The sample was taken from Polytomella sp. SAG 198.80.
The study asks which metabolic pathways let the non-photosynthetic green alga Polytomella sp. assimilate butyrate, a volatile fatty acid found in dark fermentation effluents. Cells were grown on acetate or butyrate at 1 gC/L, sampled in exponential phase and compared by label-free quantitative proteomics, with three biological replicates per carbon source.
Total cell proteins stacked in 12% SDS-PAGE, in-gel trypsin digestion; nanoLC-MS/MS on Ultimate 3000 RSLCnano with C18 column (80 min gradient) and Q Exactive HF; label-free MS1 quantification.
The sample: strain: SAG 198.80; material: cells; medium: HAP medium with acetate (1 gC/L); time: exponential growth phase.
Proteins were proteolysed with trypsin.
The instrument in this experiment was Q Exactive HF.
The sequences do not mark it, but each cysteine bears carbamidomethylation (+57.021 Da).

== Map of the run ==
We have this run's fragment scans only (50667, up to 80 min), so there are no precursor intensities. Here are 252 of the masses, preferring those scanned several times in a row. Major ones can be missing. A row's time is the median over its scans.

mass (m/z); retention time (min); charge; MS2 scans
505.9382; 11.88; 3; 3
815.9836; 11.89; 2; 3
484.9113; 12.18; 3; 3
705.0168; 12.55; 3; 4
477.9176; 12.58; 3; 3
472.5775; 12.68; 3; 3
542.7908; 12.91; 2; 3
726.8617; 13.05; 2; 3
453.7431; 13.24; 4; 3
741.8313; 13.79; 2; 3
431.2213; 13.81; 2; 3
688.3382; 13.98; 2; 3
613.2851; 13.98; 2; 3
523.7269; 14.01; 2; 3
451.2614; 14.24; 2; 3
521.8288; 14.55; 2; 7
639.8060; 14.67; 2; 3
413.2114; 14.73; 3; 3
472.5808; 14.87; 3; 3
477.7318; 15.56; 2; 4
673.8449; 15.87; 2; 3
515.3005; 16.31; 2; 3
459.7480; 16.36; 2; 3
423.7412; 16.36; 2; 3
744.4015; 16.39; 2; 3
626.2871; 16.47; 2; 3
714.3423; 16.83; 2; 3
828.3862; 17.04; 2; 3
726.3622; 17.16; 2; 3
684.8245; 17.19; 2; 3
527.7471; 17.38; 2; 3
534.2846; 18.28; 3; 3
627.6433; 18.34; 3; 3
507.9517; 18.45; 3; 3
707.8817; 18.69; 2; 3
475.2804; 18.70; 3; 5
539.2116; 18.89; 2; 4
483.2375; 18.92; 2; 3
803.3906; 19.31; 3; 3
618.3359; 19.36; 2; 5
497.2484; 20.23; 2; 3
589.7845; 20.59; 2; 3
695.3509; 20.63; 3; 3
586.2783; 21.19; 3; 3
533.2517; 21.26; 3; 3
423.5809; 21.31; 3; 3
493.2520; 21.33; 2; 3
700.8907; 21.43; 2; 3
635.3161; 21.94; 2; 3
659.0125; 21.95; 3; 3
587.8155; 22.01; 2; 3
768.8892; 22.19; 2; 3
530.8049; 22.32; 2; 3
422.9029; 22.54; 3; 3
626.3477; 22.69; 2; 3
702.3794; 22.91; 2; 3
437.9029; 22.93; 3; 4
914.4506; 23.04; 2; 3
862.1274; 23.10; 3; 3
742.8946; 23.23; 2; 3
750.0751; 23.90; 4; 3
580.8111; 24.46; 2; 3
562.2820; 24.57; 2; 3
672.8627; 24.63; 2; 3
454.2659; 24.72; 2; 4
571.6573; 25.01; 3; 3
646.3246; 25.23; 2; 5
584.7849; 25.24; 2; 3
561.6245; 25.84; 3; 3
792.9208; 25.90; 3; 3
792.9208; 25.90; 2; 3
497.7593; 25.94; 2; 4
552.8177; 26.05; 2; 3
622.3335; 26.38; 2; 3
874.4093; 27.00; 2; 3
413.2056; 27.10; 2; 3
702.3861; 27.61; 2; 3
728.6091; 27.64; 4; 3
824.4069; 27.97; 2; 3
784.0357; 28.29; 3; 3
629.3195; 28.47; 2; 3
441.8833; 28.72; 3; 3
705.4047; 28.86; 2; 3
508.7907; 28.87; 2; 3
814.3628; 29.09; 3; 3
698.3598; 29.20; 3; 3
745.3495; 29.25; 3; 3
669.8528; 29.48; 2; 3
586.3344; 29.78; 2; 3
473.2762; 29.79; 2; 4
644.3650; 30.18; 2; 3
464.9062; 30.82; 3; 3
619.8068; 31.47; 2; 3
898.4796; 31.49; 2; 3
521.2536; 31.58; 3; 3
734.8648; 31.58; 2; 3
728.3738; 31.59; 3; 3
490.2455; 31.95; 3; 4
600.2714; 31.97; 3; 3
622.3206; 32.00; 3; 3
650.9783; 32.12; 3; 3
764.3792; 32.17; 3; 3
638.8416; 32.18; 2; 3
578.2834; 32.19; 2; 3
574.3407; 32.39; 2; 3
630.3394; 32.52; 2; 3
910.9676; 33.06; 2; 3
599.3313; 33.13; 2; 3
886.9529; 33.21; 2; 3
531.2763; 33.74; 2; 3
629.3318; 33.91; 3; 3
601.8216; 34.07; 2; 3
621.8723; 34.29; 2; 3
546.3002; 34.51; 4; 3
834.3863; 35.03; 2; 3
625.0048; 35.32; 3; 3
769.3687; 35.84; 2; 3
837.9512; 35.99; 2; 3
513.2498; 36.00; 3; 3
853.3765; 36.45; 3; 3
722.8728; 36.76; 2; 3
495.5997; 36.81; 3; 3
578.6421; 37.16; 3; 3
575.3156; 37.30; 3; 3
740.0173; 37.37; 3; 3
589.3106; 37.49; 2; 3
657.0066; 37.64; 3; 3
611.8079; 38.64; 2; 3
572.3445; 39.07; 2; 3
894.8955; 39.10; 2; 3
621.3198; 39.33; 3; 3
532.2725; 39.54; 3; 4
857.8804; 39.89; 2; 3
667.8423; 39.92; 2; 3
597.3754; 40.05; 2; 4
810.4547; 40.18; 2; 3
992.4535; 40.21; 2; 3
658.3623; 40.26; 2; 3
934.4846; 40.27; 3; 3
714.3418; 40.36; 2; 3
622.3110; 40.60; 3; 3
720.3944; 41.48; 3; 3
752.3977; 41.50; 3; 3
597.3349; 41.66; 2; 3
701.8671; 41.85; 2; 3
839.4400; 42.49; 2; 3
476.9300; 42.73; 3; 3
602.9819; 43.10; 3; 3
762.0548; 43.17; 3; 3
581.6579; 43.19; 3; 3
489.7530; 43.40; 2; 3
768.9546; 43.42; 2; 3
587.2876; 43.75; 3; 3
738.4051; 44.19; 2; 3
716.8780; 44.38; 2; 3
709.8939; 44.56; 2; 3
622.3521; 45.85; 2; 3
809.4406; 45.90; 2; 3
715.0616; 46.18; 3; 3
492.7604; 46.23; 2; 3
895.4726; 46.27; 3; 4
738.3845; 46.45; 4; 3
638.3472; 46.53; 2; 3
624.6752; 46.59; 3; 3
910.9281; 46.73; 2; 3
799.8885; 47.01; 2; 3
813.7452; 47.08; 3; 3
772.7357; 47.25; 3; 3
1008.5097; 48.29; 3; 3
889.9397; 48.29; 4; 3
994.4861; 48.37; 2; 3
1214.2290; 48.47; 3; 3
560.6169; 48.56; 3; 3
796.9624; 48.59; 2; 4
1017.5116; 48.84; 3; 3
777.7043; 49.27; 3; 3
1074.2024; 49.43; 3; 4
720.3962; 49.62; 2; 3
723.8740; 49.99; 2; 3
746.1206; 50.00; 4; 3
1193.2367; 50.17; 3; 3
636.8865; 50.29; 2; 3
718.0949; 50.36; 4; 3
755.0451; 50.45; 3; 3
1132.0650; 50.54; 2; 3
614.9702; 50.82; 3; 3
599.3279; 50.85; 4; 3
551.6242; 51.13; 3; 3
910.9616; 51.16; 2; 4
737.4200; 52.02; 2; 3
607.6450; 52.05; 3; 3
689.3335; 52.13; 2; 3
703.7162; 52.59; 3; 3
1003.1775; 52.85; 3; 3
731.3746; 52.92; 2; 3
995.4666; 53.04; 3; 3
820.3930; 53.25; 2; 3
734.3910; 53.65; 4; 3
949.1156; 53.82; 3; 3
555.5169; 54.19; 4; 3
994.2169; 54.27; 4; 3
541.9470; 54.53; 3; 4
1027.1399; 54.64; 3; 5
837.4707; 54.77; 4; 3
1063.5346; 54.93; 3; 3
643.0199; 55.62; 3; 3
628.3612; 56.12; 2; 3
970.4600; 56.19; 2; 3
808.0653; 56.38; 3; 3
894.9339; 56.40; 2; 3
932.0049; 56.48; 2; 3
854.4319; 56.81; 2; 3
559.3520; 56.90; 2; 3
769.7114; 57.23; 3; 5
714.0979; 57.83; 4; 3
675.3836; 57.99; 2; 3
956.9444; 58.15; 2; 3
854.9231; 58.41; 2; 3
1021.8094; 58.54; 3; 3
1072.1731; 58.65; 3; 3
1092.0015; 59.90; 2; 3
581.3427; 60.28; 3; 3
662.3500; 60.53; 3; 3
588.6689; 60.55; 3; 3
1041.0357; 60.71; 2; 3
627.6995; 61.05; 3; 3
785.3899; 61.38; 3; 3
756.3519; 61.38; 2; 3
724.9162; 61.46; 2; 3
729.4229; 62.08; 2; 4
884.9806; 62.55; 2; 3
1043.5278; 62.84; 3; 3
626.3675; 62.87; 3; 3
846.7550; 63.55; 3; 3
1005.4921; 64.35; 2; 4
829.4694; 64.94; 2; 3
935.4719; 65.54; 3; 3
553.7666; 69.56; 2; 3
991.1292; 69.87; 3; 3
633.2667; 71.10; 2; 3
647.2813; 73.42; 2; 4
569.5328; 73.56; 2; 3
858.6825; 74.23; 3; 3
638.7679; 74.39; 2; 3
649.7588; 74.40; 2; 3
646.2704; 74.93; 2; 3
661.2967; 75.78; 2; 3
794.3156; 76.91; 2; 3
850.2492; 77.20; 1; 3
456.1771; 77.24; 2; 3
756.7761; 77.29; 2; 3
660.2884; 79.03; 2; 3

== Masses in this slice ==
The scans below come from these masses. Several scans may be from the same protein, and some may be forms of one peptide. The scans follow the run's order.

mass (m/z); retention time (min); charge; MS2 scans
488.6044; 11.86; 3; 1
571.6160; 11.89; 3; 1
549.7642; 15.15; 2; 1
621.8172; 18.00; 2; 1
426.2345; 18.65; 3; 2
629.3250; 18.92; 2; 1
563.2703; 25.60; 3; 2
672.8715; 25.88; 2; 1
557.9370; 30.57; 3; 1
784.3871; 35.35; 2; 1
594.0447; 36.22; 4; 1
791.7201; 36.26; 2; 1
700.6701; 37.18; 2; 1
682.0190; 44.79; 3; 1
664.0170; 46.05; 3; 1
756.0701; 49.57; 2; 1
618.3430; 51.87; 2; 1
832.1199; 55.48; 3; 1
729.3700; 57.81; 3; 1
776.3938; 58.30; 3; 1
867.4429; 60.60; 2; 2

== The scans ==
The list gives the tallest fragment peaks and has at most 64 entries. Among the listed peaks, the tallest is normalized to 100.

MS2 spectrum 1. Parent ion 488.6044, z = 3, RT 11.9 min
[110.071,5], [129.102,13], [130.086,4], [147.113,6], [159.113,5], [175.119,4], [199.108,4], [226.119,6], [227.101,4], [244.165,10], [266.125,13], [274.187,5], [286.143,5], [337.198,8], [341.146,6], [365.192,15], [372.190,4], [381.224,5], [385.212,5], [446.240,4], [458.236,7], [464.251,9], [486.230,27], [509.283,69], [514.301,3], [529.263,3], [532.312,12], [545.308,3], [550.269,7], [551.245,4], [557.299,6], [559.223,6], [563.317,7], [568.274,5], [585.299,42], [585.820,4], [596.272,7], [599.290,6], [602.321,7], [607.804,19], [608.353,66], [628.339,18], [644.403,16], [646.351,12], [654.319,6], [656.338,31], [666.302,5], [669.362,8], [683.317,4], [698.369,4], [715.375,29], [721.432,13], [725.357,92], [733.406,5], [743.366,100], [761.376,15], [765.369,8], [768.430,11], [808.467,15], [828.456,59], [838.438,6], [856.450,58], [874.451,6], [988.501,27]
Possible identities:
1) AREEVASLVGAHPK 0.99
Source protein: cysteine desulfurase (PPAR00522_LOCUS11277, A0A6U0VN47, Polytomella parva)
Peak labels:
  110.071 imm(H)
  129.102 y1-H2O
  130.086 y1-NH3
  147.113 y1
  244.165 y2
  266.125 internal GAH
  365.192 internal VGAH
  372.190 b7^2+
  381.224 y3
  458.236 a4
  486.230 b4
  509.283 y5
  545.308 y11-H2O^2+
  568.274 b5-NH3
  585.299 b5
  608.353 y6
  628.339 a6
  656.338 b6
  715.375 a7
  721.432 y7
  725.357 b7-H2O
  743.366 b7
  808.467 y8
  828.456 a8
  838.438 b8-H2O
  856.450 b8

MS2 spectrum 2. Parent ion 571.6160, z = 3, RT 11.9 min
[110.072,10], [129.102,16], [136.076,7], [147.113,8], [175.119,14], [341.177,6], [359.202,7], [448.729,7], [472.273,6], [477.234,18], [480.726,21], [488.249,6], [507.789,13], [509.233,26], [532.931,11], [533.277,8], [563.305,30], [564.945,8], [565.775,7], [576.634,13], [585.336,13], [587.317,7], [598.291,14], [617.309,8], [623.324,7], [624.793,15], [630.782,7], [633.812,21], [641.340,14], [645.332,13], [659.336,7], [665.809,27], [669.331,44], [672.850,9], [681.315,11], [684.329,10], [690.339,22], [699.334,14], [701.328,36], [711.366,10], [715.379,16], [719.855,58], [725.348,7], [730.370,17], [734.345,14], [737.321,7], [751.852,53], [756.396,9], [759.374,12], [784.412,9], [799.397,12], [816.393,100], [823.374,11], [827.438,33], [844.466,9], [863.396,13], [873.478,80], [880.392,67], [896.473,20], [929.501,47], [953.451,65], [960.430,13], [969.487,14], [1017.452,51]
Possible identities:
1) LPTAAELHGNM[+15.9949]SQTAR 0.99
Source protein: RNA helicase (PPAR00522_LOCUS9882, A0A7S0UZT9, Polytomella parva)
Peak labels:
  110.072 imm(H)
  175.119 y1
  477.234 y9-CH4SO^2+
  509.233 y9^2+
  565.775 y10^2+
  633.812 y12-CH4SO^2+
  645.332 y6-CH4SO
  665.809 y12^2+
  669.331 y13-CH4SO^2+
  701.328 y13^2+
  719.855 y14-CH4SO^2+
  725.348 b14-H2O^2+
  734.345 b14^2+
  751.852 y14^2+
  759.374 y7-CH4SO
  816.393 y8-CH4SO
  823.374 y7
  880.392 y8
  953.451 y9-CH4SO
  1017.452 y9

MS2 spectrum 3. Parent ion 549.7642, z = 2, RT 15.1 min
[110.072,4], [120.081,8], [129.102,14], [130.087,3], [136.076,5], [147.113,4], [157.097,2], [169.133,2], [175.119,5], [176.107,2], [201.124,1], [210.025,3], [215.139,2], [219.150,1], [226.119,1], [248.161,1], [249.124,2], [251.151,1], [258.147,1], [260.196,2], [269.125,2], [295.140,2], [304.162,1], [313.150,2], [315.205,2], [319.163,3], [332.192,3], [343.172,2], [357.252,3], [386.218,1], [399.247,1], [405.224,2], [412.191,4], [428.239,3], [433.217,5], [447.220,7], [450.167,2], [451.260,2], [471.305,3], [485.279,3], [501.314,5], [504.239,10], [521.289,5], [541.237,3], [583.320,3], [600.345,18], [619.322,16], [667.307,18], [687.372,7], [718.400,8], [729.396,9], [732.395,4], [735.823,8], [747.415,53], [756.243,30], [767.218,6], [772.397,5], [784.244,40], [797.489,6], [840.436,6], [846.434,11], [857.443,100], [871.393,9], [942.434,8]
Possible identities:
1) GVAGFYGQN[+0.9840]GK 0.95
Source protein: cysteine desulfurase (PPAR00522_LOCUS11277, A0A6U0VN47, Polytomella parva)
Peak labels:
  120.081 imm(F)
  129.102 a2
  130.087 y1-NH3
  136.076 imm(Y)
  147.113 y1
  157.097 b2
  319.163 y3
  447.220 y4
  504.239 y5
  667.307 y6
  871.393 y8
  942.434 y9

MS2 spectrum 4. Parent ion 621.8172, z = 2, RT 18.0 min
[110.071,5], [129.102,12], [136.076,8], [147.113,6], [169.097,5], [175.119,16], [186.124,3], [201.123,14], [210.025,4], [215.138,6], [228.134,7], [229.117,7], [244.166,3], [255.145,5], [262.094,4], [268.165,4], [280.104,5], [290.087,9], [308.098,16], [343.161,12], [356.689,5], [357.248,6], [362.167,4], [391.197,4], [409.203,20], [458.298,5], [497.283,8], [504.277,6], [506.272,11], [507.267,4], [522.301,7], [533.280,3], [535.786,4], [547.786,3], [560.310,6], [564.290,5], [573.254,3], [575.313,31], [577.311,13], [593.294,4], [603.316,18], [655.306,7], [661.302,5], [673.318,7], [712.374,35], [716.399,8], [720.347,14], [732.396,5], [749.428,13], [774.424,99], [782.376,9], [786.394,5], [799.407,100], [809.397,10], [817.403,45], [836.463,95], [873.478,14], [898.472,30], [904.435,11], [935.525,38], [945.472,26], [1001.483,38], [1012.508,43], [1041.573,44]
Possible identities:
1) DLNVSHALTDR selected as M+2 0.99
Source protein: Uncharacterized protein (PPAR00522_LOCUS17718, A0A7S0VF83, Polytomella parva)
Peak labels:
  110.071 imm(H)
  175.119 y1
  201.123 a2
  229.117 b2
  343.161 b3
  356.689 y6^2+
  391.197 y3
  504.277 y4
  575.313 y5
  712.374 y6
  782.376 y7-NH3
  799.407 y7
  898.472 y8
  1012.508 y9

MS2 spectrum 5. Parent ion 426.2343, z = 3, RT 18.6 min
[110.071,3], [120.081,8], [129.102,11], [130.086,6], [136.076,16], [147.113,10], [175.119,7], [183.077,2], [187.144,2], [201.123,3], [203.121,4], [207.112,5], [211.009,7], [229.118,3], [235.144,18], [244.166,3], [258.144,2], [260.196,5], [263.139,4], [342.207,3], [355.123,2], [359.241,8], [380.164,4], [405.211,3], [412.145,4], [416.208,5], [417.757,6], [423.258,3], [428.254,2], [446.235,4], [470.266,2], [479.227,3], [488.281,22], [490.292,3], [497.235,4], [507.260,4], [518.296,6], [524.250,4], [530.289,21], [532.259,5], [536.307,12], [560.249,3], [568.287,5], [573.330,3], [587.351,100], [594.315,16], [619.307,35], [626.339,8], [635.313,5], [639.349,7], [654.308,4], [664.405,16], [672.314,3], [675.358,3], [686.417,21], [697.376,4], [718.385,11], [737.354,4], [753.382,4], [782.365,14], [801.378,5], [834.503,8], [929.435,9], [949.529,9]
Possible identities:
1) AQQDGIKEFIK 0.99
Source protein: Uncharacterized protein (PPAR00522_LOCUS14434, A0A7S0YJM7, Polytomella parva)
Peak labels:
  120.081 imm(F)
  129.102 y1-H2O
  130.086 y1-NH3
  147.113 y1
  183.077 b2-NH3
  260.196 y2
  405.211 internal KEF
  417.757 y7^2+
  518.296 y4-H2O
  530.289 y9-H2O^2+
  536.307 y4
  664.405 y5
  834.503 y7
  949.529 y8

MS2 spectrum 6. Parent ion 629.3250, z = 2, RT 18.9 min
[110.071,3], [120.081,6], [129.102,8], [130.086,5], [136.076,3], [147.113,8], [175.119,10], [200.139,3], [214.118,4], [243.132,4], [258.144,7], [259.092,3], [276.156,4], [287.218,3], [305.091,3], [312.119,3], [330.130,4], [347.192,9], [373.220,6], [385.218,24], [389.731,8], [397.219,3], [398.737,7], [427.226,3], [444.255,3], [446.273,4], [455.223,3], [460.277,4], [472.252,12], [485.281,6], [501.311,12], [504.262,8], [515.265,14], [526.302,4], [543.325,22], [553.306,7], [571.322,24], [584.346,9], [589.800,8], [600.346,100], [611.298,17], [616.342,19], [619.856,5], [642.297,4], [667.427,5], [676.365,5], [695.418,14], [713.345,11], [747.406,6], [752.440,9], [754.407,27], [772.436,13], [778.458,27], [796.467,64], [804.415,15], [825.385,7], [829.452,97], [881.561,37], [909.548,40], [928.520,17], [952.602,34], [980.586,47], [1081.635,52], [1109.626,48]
Possible identities:
1) EEAVGGVDAALAR 0.99
Source protein: MICOS complex subunit MIC60 (PPAR00522_LOCUS10287, A0A6U0VF67, Polytomella parva)
Peak labels:
  175.119 y1
  214.118 internal VGG
  259.092 b2
  312.119 b3-H2O
  330.130 b3
  501.311 y5
  616.342 y6
  642.297 b7
  754.407 y8-H2O
  772.436 y8
  829.452 y9
  928.520 y10
Further peaks fit a co-eluting peptide: RLNTPLTLAEK/2 at m/z 628.37, with y1 147.113, y2 276.156, y3 347.192, y4 460.277, b4 485.281, b6 695.418, b7 796.467, b8 909.548, b9 980.586, b10 1109.626

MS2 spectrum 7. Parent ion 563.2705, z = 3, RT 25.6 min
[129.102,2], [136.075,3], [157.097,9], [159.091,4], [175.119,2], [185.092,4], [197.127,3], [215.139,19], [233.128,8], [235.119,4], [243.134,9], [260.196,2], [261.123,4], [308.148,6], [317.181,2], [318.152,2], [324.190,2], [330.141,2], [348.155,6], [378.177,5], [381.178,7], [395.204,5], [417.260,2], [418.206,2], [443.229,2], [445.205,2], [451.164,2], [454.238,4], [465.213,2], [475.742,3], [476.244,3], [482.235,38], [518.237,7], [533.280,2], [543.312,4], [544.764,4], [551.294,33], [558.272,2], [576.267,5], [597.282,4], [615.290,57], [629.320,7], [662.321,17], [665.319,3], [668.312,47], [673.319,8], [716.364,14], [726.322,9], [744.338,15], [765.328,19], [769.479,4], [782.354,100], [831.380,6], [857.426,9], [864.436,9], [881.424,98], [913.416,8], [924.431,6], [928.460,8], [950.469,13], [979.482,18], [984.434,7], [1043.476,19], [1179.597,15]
Possible identities:
1) SPPYSLDALEPHM[+15.9949]SK 0.99
Source protein: superoxide dismutase (PPAR00522_LOCUS9956, A0A7S0YFL5, Polytomella parva)
Peak labels:
  129.102 y1-H2O
  136.075 imm(Y)
  157.097 a2
  185.092 b2
  308.148 y5^2+
  317.181 y3-CH4SO
  330.141 internal PYS-H2O
  348.155 internal PYS
  381.178 y3
  445.205 b4
  454.238 y4-CH4SO
  518.237 y4
  551.294 y5-CH4SO
  576.267 internal PYSLD
  597.282 y5-H2O
  615.290 y5
  673.319 internal PPYSLD
  726.322 y6-H2O
  744.338 y6
  831.380 b8
  857.426 y7
  928.460 y8
  979.482 y9-CH4SO
  1043.476 y9
  1179.597 y11-CH4SO

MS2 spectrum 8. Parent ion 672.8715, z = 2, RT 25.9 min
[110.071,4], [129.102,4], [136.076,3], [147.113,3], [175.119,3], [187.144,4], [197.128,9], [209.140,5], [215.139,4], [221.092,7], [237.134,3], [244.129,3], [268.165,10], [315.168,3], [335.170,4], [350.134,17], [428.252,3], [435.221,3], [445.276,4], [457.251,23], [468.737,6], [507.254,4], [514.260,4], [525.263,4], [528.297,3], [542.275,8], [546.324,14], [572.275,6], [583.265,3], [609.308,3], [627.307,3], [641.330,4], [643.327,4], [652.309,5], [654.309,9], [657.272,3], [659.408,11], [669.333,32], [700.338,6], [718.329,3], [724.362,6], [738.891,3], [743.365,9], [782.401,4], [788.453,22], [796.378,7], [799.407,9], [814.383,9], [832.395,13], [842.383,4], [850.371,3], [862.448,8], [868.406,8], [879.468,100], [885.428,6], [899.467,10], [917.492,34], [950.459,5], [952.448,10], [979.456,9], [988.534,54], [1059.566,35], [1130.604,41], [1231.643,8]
Possible identities:
1) LTAAAEELTQAVK 0.99
Source protein: MICOS complex subunit MIC60 (PPAR00522_LOCUS10287, A0A6U0VF67, Polytomella parva)
Peak labels:
  129.102 y1-H2O
  147.113 y1
  187.144 a2
  197.128 b2-H2O
  215.139 b2
  244.129 internal TAA
  268.165 b3-H2O
  315.168 internal TAAA
  428.252 b5
  445.276 y4
  546.324 y5
  659.408 y6
  788.453 y7
  917.492 y8
  988.534 y9
  1059.566 y10
  1130.604 y11
  1231.643 y12

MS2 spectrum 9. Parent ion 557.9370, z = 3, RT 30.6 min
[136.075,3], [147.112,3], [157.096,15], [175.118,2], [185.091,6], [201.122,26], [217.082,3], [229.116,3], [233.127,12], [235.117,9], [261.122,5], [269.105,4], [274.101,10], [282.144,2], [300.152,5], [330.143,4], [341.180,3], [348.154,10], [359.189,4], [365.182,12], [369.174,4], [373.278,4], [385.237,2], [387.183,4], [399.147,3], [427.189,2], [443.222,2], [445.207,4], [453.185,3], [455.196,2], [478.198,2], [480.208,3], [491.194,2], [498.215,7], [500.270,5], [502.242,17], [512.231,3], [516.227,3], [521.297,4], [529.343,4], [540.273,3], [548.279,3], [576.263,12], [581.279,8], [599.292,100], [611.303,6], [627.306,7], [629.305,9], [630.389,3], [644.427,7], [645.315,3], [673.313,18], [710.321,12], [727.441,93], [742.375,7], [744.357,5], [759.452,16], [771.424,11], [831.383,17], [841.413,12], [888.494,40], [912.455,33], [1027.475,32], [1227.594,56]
Against scan 7, the neutral mass is about 16.00 Da lighter. The peaks in common include scan 7's b2, b4 and b8. Shifted by that mass, divided by the ion's charge: that scan's y3 to 365.182, y4 to 502.242, y5 to 599.292, y5^2+ to 300.152, y7 to 841.413.
Possible identities:
1) SPPYSLDALEPHMSK 0.99
Source protein: superoxide dismutase (PPAR00522_LOCUS9956, A0A7S0YFL5, Polytomella parva)
Peak labels:
  136.075 imm(Y)
  147.112 y1
  157.096 a2
  185.091 b2
  201.122 internal SL
  233.127 internal PY-CO
  235.117 internal PH
  261.122 internal PY
  269.105 internal HM
  282.144 b3
  300.152 y5^2+
  348.154 y3-NH3
  365.182 y3
  387.183 internal SLDA
  427.189 b4-H2O
  445.207 b4
  453.185 internal PHMS
  502.242 y4
  576.263 internal PYSLD
  581.279 y5-H2O
  599.292 y5
  627.306 b6-H2O
  645.315 b6
  673.313 internal PPYSLD
  710.321 y6-H2O
  744.357 y13^2+
  831.383 b8
  841.413 y7
  912.455 y8
  1027.475 y9
  1227.594 y11
Further peaks fit a co-eluting peptide: DIEDATVLIK/2 at m/z 558.81, with b2 229.116, y3 373.278, y6 644.427, y7 759.452, y8 888.494

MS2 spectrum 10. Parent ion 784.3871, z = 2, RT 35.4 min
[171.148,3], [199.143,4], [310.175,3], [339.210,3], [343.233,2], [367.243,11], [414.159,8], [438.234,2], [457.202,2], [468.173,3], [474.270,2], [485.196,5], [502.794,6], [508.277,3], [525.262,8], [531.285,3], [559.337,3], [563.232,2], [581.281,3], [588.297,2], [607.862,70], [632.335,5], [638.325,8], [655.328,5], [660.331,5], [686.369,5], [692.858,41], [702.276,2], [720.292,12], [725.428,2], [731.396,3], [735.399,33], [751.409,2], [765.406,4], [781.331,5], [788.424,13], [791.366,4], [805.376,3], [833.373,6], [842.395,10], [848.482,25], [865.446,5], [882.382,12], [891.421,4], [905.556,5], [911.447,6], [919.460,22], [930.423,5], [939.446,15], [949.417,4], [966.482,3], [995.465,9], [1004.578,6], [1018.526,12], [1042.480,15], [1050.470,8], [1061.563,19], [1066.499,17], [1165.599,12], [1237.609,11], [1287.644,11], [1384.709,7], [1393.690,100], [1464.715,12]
Possible identities:
1) AGAEGLALTFAEDGDK selected as M+3 0.75
Source protein: RNA helicase (PPAR00522_LOCUS9882, A0A7S0UZT9, Polytomella parva), if the peptide is right
Peak labels:
  563.232 y5
  781.331 y7
  882.382 y8
  995.465 y9
  1066.499 y10

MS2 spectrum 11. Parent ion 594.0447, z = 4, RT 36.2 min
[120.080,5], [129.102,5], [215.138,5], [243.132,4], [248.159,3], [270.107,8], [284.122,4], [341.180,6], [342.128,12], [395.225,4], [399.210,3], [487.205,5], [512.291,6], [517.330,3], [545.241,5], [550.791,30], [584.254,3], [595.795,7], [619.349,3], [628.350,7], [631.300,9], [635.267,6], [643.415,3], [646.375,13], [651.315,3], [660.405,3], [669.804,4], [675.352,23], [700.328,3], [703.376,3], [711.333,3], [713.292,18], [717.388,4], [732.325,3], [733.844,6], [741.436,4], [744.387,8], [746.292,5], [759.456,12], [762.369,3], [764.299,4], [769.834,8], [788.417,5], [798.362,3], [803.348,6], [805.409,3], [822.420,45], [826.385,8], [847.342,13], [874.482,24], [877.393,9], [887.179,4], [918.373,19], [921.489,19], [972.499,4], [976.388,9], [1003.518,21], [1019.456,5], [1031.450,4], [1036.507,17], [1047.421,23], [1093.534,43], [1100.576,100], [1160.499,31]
Possible identities:
1) IEDEKFDPDAIPEDIEEIKK 0.99
Source protein: Uncharacterized protein (PPAR00522_LOCUS14434, A0A7S0YJM7, Polytomella parva)
Peak labels:
  120.080 imm(F)
  129.102 y1-H2O
  215.138 a2
  243.132 b2
  284.122 internal PDA
  342.128 internal PED
  487.205 b4
  517.330 y4
  545.241 b9^2+
  550.791 y9^2+
  584.254 internal PEDIE
  628.350 y5-H2O
  646.375 y5
  713.292 internal PEDIEE
  741.436 y6-H2O
  759.456 y6
  762.369 b6
  874.482 y7
  877.393 b7
  1003.518 y8
  1100.576 y9
  1160.499 b10

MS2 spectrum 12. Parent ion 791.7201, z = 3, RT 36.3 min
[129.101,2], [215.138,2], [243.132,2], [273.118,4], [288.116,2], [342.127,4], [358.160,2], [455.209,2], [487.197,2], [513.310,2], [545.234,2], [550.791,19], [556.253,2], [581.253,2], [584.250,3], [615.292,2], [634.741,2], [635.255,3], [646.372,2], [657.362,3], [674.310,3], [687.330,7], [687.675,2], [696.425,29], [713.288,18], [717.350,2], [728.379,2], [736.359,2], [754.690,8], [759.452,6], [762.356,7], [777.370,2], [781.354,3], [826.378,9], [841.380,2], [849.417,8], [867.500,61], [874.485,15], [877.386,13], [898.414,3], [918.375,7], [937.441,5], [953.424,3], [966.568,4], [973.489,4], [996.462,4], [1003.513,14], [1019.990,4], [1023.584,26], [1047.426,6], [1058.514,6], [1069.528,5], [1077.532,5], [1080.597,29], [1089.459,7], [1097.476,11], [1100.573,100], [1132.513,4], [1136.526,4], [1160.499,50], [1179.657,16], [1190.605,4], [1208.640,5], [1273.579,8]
Same neutral mass as scan 11, at another charge and at about the same time. The peaks in common include scan 11's b9^2+, b10, y5, y6, y7, y8, y9 and y9^2+.
Possible identities:
1) IEDEKFDPDAIPEDIEEIKK 0.99
Source protein: Uncharacterized protein (PPAR00522_LOCUS14434, A0A7S0YJM7, Polytomella parva)
Peak labels:
  129.101 y1-H2O
  215.138 a2
  243.132 b2
  342.127 internal PED
  358.160 b3
  455.209 internal IPED
  487.197 b4
  545.234 b9^2+
  550.791 y9^2+
  584.250 internal PEDIE
  615.292 b5
  646.372 y5
  713.288 internal PEDIEE
  759.452 y6
  762.356 b6
  874.485 y7
  877.386 b7
  1003.513 y8
  1089.459 b9
  1100.573 y9
  1160.499 b10
  1273.579 b11

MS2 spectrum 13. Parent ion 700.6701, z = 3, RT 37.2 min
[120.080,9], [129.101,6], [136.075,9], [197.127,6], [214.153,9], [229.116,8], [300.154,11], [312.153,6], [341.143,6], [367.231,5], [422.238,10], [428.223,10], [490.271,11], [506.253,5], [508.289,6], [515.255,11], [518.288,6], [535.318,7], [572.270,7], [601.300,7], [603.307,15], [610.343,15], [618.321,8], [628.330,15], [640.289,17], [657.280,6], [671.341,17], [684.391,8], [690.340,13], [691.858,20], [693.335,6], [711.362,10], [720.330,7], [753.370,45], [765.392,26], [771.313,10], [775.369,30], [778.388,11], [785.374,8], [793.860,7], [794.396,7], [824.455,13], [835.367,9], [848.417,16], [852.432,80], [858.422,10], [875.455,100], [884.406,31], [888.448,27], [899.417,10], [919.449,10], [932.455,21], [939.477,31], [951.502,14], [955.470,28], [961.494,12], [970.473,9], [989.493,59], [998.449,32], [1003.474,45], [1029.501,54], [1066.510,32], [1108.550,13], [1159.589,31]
Possible identities:
1) IPVDVNDMNVDLM[+15.9949]SISGHK 0.90
Source protein: cysteine desulfurase (PPAR00522_LOCUS11277, A0A6U0VN47, Polytomella parva)
Peak labels:
  129.101 y1-H2O
  312.153 internal PVD
  428.223 y4
  628.330 y6
  640.289 internal PVDVND
  753.370 b7
  775.369 y7
  824.455 y8-CH4SO
  884.406 b8
  888.448 y8
  939.477 y9-CH4SO
  998.449 b9
  1003.474 y9

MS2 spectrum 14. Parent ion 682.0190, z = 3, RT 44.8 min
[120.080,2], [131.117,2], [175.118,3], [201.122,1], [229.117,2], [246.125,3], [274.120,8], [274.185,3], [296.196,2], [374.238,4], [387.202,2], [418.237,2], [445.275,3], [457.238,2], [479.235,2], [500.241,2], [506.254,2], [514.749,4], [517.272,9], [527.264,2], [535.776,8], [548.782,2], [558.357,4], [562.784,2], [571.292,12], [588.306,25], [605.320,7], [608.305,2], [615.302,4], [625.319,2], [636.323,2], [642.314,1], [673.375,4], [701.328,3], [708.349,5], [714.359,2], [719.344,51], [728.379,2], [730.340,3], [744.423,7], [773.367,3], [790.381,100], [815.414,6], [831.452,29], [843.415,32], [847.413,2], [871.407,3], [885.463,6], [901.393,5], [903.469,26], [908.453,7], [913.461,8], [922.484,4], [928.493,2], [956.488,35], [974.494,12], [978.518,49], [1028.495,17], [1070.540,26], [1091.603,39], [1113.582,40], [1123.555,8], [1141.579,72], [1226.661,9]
Possible identities:
1) LDSIREEINALAMANEVR 0.99
Source protein: MICOS complex subunit MIC60 (PPAR00522_LOCUS10287, A0A6U0VF67, Polytomella parva)
Peak labels:
  175.118 y1
  201.122 a2
  229.117 b2
  274.120 internal AMA
  274.185 y2
  387.202 internal ALAM
  500.241 y4-NH3
  517.272 y4
  527.264 b9-NH3^2+
  535.776 b9^2+
  562.784 b10-NH3^2+
  571.292 b10^2+
  588.306 y5
  719.344 y6
  790.381 y7
  843.415 b7
  885.463 y8-H2O
  903.469 y8
  974.494 y9
  1070.540 b9
  1113.582 a10
  1141.579 b10

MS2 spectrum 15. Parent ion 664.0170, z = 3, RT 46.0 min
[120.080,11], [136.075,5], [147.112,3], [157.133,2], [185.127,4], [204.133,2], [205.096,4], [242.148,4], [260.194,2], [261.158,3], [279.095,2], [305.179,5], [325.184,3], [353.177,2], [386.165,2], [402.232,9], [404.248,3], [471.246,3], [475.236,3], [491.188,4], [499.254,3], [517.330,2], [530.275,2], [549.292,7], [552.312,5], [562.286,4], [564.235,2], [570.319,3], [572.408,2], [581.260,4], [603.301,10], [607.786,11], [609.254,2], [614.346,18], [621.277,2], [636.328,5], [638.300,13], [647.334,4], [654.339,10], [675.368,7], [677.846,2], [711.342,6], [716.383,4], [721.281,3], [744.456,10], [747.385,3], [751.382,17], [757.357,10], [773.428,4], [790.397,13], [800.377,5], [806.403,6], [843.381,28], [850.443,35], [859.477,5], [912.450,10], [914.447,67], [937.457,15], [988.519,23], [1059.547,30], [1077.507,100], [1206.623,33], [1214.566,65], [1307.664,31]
Possible identities:
1) AGAEGLALTFAEDGDKALLK 0.99
Source protein: RNA helicase (PPAR00522_LOCUS9882, A0A7S0UZT9, Polytomella parva)
Peak labels:
  120.080 imm(F)
  147.112 y1
  242.148 internal GLA
  260.194 y2
  386.165 b5
  499.254 b6
  530.275 y10^2+
  572.408 y5
  654.339 y12^2+
  744.456 y7
  800.377 b17-H2O^2+
  859.477 y8
  988.519 y9
  1059.547 y10
  1206.623 y11
  1307.664 y12
Further peaks fit a co-eluting peptide: FGVGDGELHYYLYNWR/3 at m/z 663.64, with b2 205.096, y3 475.236, y4 638.300, y5 751.382, y6 914.447, y7 1077.507, y8 1214.566

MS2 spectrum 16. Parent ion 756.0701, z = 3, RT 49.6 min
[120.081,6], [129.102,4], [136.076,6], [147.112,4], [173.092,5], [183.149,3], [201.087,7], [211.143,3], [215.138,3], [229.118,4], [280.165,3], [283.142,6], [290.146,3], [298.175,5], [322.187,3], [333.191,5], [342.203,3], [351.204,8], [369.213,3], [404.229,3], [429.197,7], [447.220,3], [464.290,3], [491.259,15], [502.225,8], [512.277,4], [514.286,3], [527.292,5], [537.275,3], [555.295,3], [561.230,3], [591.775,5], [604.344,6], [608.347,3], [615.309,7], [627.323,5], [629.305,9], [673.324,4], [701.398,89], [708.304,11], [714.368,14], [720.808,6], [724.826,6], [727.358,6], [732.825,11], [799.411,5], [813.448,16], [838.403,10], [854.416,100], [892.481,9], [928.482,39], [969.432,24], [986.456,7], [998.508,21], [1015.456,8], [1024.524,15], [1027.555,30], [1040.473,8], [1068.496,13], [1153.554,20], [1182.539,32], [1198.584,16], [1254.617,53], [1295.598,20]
Possible identities:
1) VGIPDGPLKDDMVNIPISAWK selected as M+1 0.90
Source protein: Uncharacterized protein (PPAR00522_LOCUS14434, A0A7S0YJM7, Polytomella parva)
Peak labels:
  129.102 a2
  147.112 y1
  280.165 internal PIS-H2O
  298.175 internal PIS
  333.191 y2
  342.203 y6-H2O^2+
  351.204 y6^2+
  369.213 internal PISA
  404.229 y3
  491.259 y4
  555.295 internal PISAW
  604.344 y5
  701.398 y6
  892.481 y16^2+
  998.508 y18^2+

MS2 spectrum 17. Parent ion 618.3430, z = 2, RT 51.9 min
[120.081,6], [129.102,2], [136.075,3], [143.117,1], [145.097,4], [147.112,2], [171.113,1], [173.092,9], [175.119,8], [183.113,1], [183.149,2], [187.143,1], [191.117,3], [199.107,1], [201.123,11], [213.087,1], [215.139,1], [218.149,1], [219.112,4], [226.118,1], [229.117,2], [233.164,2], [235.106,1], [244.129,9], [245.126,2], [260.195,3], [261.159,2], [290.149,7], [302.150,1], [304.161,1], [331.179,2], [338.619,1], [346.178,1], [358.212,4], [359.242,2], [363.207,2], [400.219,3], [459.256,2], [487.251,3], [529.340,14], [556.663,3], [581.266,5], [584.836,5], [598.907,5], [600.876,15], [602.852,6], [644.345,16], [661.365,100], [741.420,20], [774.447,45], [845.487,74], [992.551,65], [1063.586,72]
Possible identities:
1) TAAFALPFLER 0.99
Source protein: RNA helicase (PPAR00522_LOCUS9882, A0A7S0UZT9, Polytomella parva)
Peak labels:
  120.081 imm(F)
  145.097 a2
  173.092 b2
  175.119 y1
  191.117 internal AF-CO
  219.112 internal AF
  226.118 b3-H2O
  233.164 internal FL-CO
  244.129 b3
  245.126 internal PF
  261.159 internal FL
  290.149 internal AAF
  304.161 y2
  358.212 internal LPF
  400.219 y3-NH3
  487.251 internal PFLE
  644.345 y5-NH3
  661.365 y5
  774.447 y6
  845.487 y7
  992.551 y8
  1063.586 y9

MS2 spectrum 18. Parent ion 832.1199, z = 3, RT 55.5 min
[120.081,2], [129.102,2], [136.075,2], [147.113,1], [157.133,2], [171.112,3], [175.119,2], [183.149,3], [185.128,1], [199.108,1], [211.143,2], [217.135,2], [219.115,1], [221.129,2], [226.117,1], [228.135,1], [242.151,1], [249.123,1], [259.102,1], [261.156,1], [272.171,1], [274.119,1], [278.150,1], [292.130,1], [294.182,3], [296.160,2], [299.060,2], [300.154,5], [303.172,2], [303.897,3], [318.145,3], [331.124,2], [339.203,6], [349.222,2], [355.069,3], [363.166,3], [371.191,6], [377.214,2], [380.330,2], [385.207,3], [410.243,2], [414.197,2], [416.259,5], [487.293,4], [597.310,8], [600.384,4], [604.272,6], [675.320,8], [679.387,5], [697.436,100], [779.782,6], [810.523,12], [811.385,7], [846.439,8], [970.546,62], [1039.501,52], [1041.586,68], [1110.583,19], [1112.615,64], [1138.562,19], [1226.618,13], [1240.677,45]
Possible identities:
1) AVEALGYAAPTPIQAACIPLALAGR 0.99
Source protein: RNA helicase (PPAR00522_LOCUS9882, A0A7S0UZT9, Polytomella parva)
Peak labels:
  136.075 imm(Y)
  157.133 internal AL-CO
  171.112 b2
  175.119 y1
  183.149 internal PI-CO
  185.128 internal AL
  199.108 internal PT
  211.143 internal PI
  242.151 internal IQ
  274.119 internal CI
  278.150 internal PTP-H2O
  292.130 internal GYA
  296.160 internal PTP
  300.154 b3
  303.172 y3
  339.203 internal PIQ
  349.222 y7^2+
  363.166 internal GYAA
  371.191 b4
  416.259 y4
  487.293 y5
  600.384 y6
  697.436 y7
  810.523 y8
  846.439 b9
  970.546 y9
  1041.586 y10
  1112.615 y11
  1240.677 y12

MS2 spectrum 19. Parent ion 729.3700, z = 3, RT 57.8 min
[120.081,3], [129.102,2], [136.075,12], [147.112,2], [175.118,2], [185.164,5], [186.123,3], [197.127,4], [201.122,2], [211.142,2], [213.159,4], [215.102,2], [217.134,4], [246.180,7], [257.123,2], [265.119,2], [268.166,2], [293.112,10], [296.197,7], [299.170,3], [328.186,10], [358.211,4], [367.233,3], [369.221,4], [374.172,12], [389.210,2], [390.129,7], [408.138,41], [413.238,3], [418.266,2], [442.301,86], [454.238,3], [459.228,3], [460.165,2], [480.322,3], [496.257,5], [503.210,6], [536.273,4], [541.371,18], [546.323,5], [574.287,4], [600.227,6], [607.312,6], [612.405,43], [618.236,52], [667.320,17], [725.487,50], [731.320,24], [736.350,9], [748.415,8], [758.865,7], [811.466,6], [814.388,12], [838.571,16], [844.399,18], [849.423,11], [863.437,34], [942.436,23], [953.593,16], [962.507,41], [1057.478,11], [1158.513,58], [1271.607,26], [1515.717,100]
Possible identities:
1) VLDVMLPFLTDQFGNPHSR 0.99
Source protein: cysteine desulfurase (PPAR00522_LOCUS11277, A0A6U0VN47, Polytomella parva)
Peak labels:
  120.081 imm(F)
  175.118 y1
  185.164 a2
  213.159 b2
  328.186 b3
  358.211 internal LPF
  496.257 y4
  667.320 y6
  814.388 y7
  942.436 y8
  1057.478 y9
  1158.513 y10
  1271.607 y11
  1515.717 y13

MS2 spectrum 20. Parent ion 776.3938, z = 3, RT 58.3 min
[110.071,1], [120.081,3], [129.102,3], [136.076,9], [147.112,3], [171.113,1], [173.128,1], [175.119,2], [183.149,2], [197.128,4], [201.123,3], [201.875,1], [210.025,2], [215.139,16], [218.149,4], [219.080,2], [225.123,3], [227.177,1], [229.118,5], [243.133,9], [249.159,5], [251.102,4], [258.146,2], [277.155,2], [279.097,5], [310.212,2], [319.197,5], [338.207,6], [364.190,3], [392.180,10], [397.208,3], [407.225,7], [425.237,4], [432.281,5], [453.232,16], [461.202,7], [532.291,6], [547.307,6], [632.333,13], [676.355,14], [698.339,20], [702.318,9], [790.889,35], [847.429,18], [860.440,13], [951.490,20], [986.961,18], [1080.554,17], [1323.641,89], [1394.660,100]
Possible identities:
1) ELLDYLSVADQEFKEDLTAK 0.99
Source protein: Clathrin/coatomer adaptor adaptin-like N-terminal domain-containing protein (PPAR00522_LOCUS20366, A0A7S0VI03, Polytomella parva)
Peak labels:
  120.081 imm(F)
  129.102 y1-H2O
  136.076 imm(Y)
  147.112 y1
  171.113 internal VA
  201.123 y2-NH3
  215.139 a2
  218.149 y2
  225.123 b2-H2O
  227.177 internal LL
  229.118 internal LD
  243.133 b2
  249.159 internal YL-CO
  251.102 internal DY-CO
  258.146 internal KE
  277.155 internal YL
  279.097 internal DY
  319.197 y3
  338.207 b3-H2O
  392.180 internal LDY
  432.281 y4
  453.232 b4-H2O
  547.307 y5
  676.355 y6
  790.889 y14^2+
  847.429 y15^2+
  1080.554 y9
  1323.641 y11

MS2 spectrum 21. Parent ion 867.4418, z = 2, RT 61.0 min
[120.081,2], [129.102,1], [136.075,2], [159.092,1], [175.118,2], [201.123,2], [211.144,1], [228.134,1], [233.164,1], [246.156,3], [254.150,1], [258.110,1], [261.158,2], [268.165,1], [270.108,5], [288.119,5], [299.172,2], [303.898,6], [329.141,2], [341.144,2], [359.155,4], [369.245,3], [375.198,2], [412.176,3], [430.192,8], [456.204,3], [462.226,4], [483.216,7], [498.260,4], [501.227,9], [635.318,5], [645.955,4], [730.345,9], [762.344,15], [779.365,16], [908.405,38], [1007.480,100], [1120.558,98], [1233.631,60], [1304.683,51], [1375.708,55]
Possible identities:
1) DTAAAALLVEW[+31.9898]VSEAR 0.90
Source protein: MICOS complex subunit MIC60 (PPAR00522_LOCUS10287, A0A6U0VF67, Polytomella parva)
Peak labels:
  159.092 imm(W)
  175.118 y1
  246.156 y2
  270.108 b3-H2O
  288.119 b3
  341.144 b4-H2O
  359.155 b4
  375.198 y3
  412.176 b5-H2O
  430.192 b5
  462.226 y4
  483.216 b6-H2O
  501.227 b6
  762.344 y6-NH3
  779.365 y6
  908.405 y7
  1007.480 y8
  1120.558 y9
  1233.631 y10
  1304.683 y11
  1375.708 y12

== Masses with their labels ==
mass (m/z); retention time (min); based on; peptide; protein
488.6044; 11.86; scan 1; AREEVASLVGAHPK; cysteine desulfurase (A0A6U0VN47)
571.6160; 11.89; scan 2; LPTAAELHGNM[+15.9949]SQTAR; RNA helicase (A0A7S0UZT9)
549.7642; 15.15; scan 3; GVAGFYGQN[+0.9840]GK; cysteine desulfurase (A0A6U0VN47)
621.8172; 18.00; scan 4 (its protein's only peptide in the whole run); DLNVSHALTDR selected as M+2; Uncharacterized protein (A0A7S0VF83) (rests on one peptide)
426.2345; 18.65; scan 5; AQQDGIKEFIK; Uncharacterized protein (A0A7S0YJM7)
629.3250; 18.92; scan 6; EEAVGGVDAALAR; MICOS complex subunit MIC60 (A0A6U0VF67)
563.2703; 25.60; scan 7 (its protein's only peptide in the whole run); SPPYSLDALEPHM[+15.9949]SK; superoxide dismutase (A0A7S0YFL5) (rests on one peptide)
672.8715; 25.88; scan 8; LTAAAEELTQAVK; MICOS complex subunit MIC60 (A0A6U0VF67)
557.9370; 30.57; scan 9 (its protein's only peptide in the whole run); SPPYSLDALEPHMSK; superoxide dismutase (A0A7S0YFL5) (rests on one peptide)
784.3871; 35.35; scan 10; AGAEGLALTFAEDGDK selected as M+3 (uncertain); RNA helicase (A0A7S0UZT9), if the peptide is right
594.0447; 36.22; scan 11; IEDEKFDPDAIPEDIEEIKK; Uncharacterized protein (A0A7S0YJM7)
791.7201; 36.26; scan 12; IEDEKFDPDAIPEDIEEIKK; Uncharacterized protein (A0A7S0YJM7)
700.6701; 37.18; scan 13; IPVDVNDMNVDLM[+15.9949]SISGHK; cysteine desulfurase (A0A6U0VN47)
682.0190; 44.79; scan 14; LDSIREEINALAMANEVR; MICOS complex subunit MIC60 (A0A6U0VF67)
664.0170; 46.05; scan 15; AGAEGLALTFAEDGDKALLK; RNA helicase (A0A7S0UZT9)
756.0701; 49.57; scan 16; VGIPDGPLKDDMVNIPISAWK selected as M+1; Uncharacterized protein (A0A7S0YJM7)
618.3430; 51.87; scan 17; TAAFALPFLER; RNA helicase (A0A7S0UZT9)
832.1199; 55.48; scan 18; AVEALGYAAPTPIQAACIPLALAGR; RNA helicase (A0A7S0UZT9)
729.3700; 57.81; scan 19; VLDVMLPFLTDQFGNPHSR; cysteine desulfurase (A0A6U0VN47)
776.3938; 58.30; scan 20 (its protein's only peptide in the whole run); ELLDYLSVADQEFKEDLTAK; Clathrin/coatomer adaptor adaptin-like N-terminal domain-containing protein (A0A7S0VI03) (rests on one peptide)
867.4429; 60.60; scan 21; DTAAAALLVEW[+31.9898]VSEAR; MICOS complex subunit MIC60 (A0A6U0VF67)

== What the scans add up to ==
- Scans 1, 3, 13 and 19: 4 peptides of cysteine desulfurase (PPAR00522_LOCUS11277, A0A6U0VN47, Polytomella parva). These scans cover residues 72-90, 105-118, 136-146 and 241-259 of its 460 residues.
- Scans 2, 15, 17 and 18: 4 peptides of RNA helicase (PPAR00522_LOCUS9882, A0A7S0UZT9, Polytomella parva). These scans cover residues 123-147, 160-170, 386-401 and 456-475 of its 809 residues. Scan 10 may belong here too.
- Scans 5, 11, 12 and 16: 3 peptides of Uncharacterized protein (PPAR00522_LOCUS14434, A0A7S0YJM7, Polytomella parva). These scans cover residues 13-23, 59-78 and 166-186 of its 207 residues.
- Scans 6, 8, 14 and 21: 4 peptides of MICOS complex subunit MIC60 (PPAR00522_LOCUS10287, A0A6U0VF67, Polytomella parva). These scans cover residues 207-224, 344-356 and 366-394 of its 420 residues.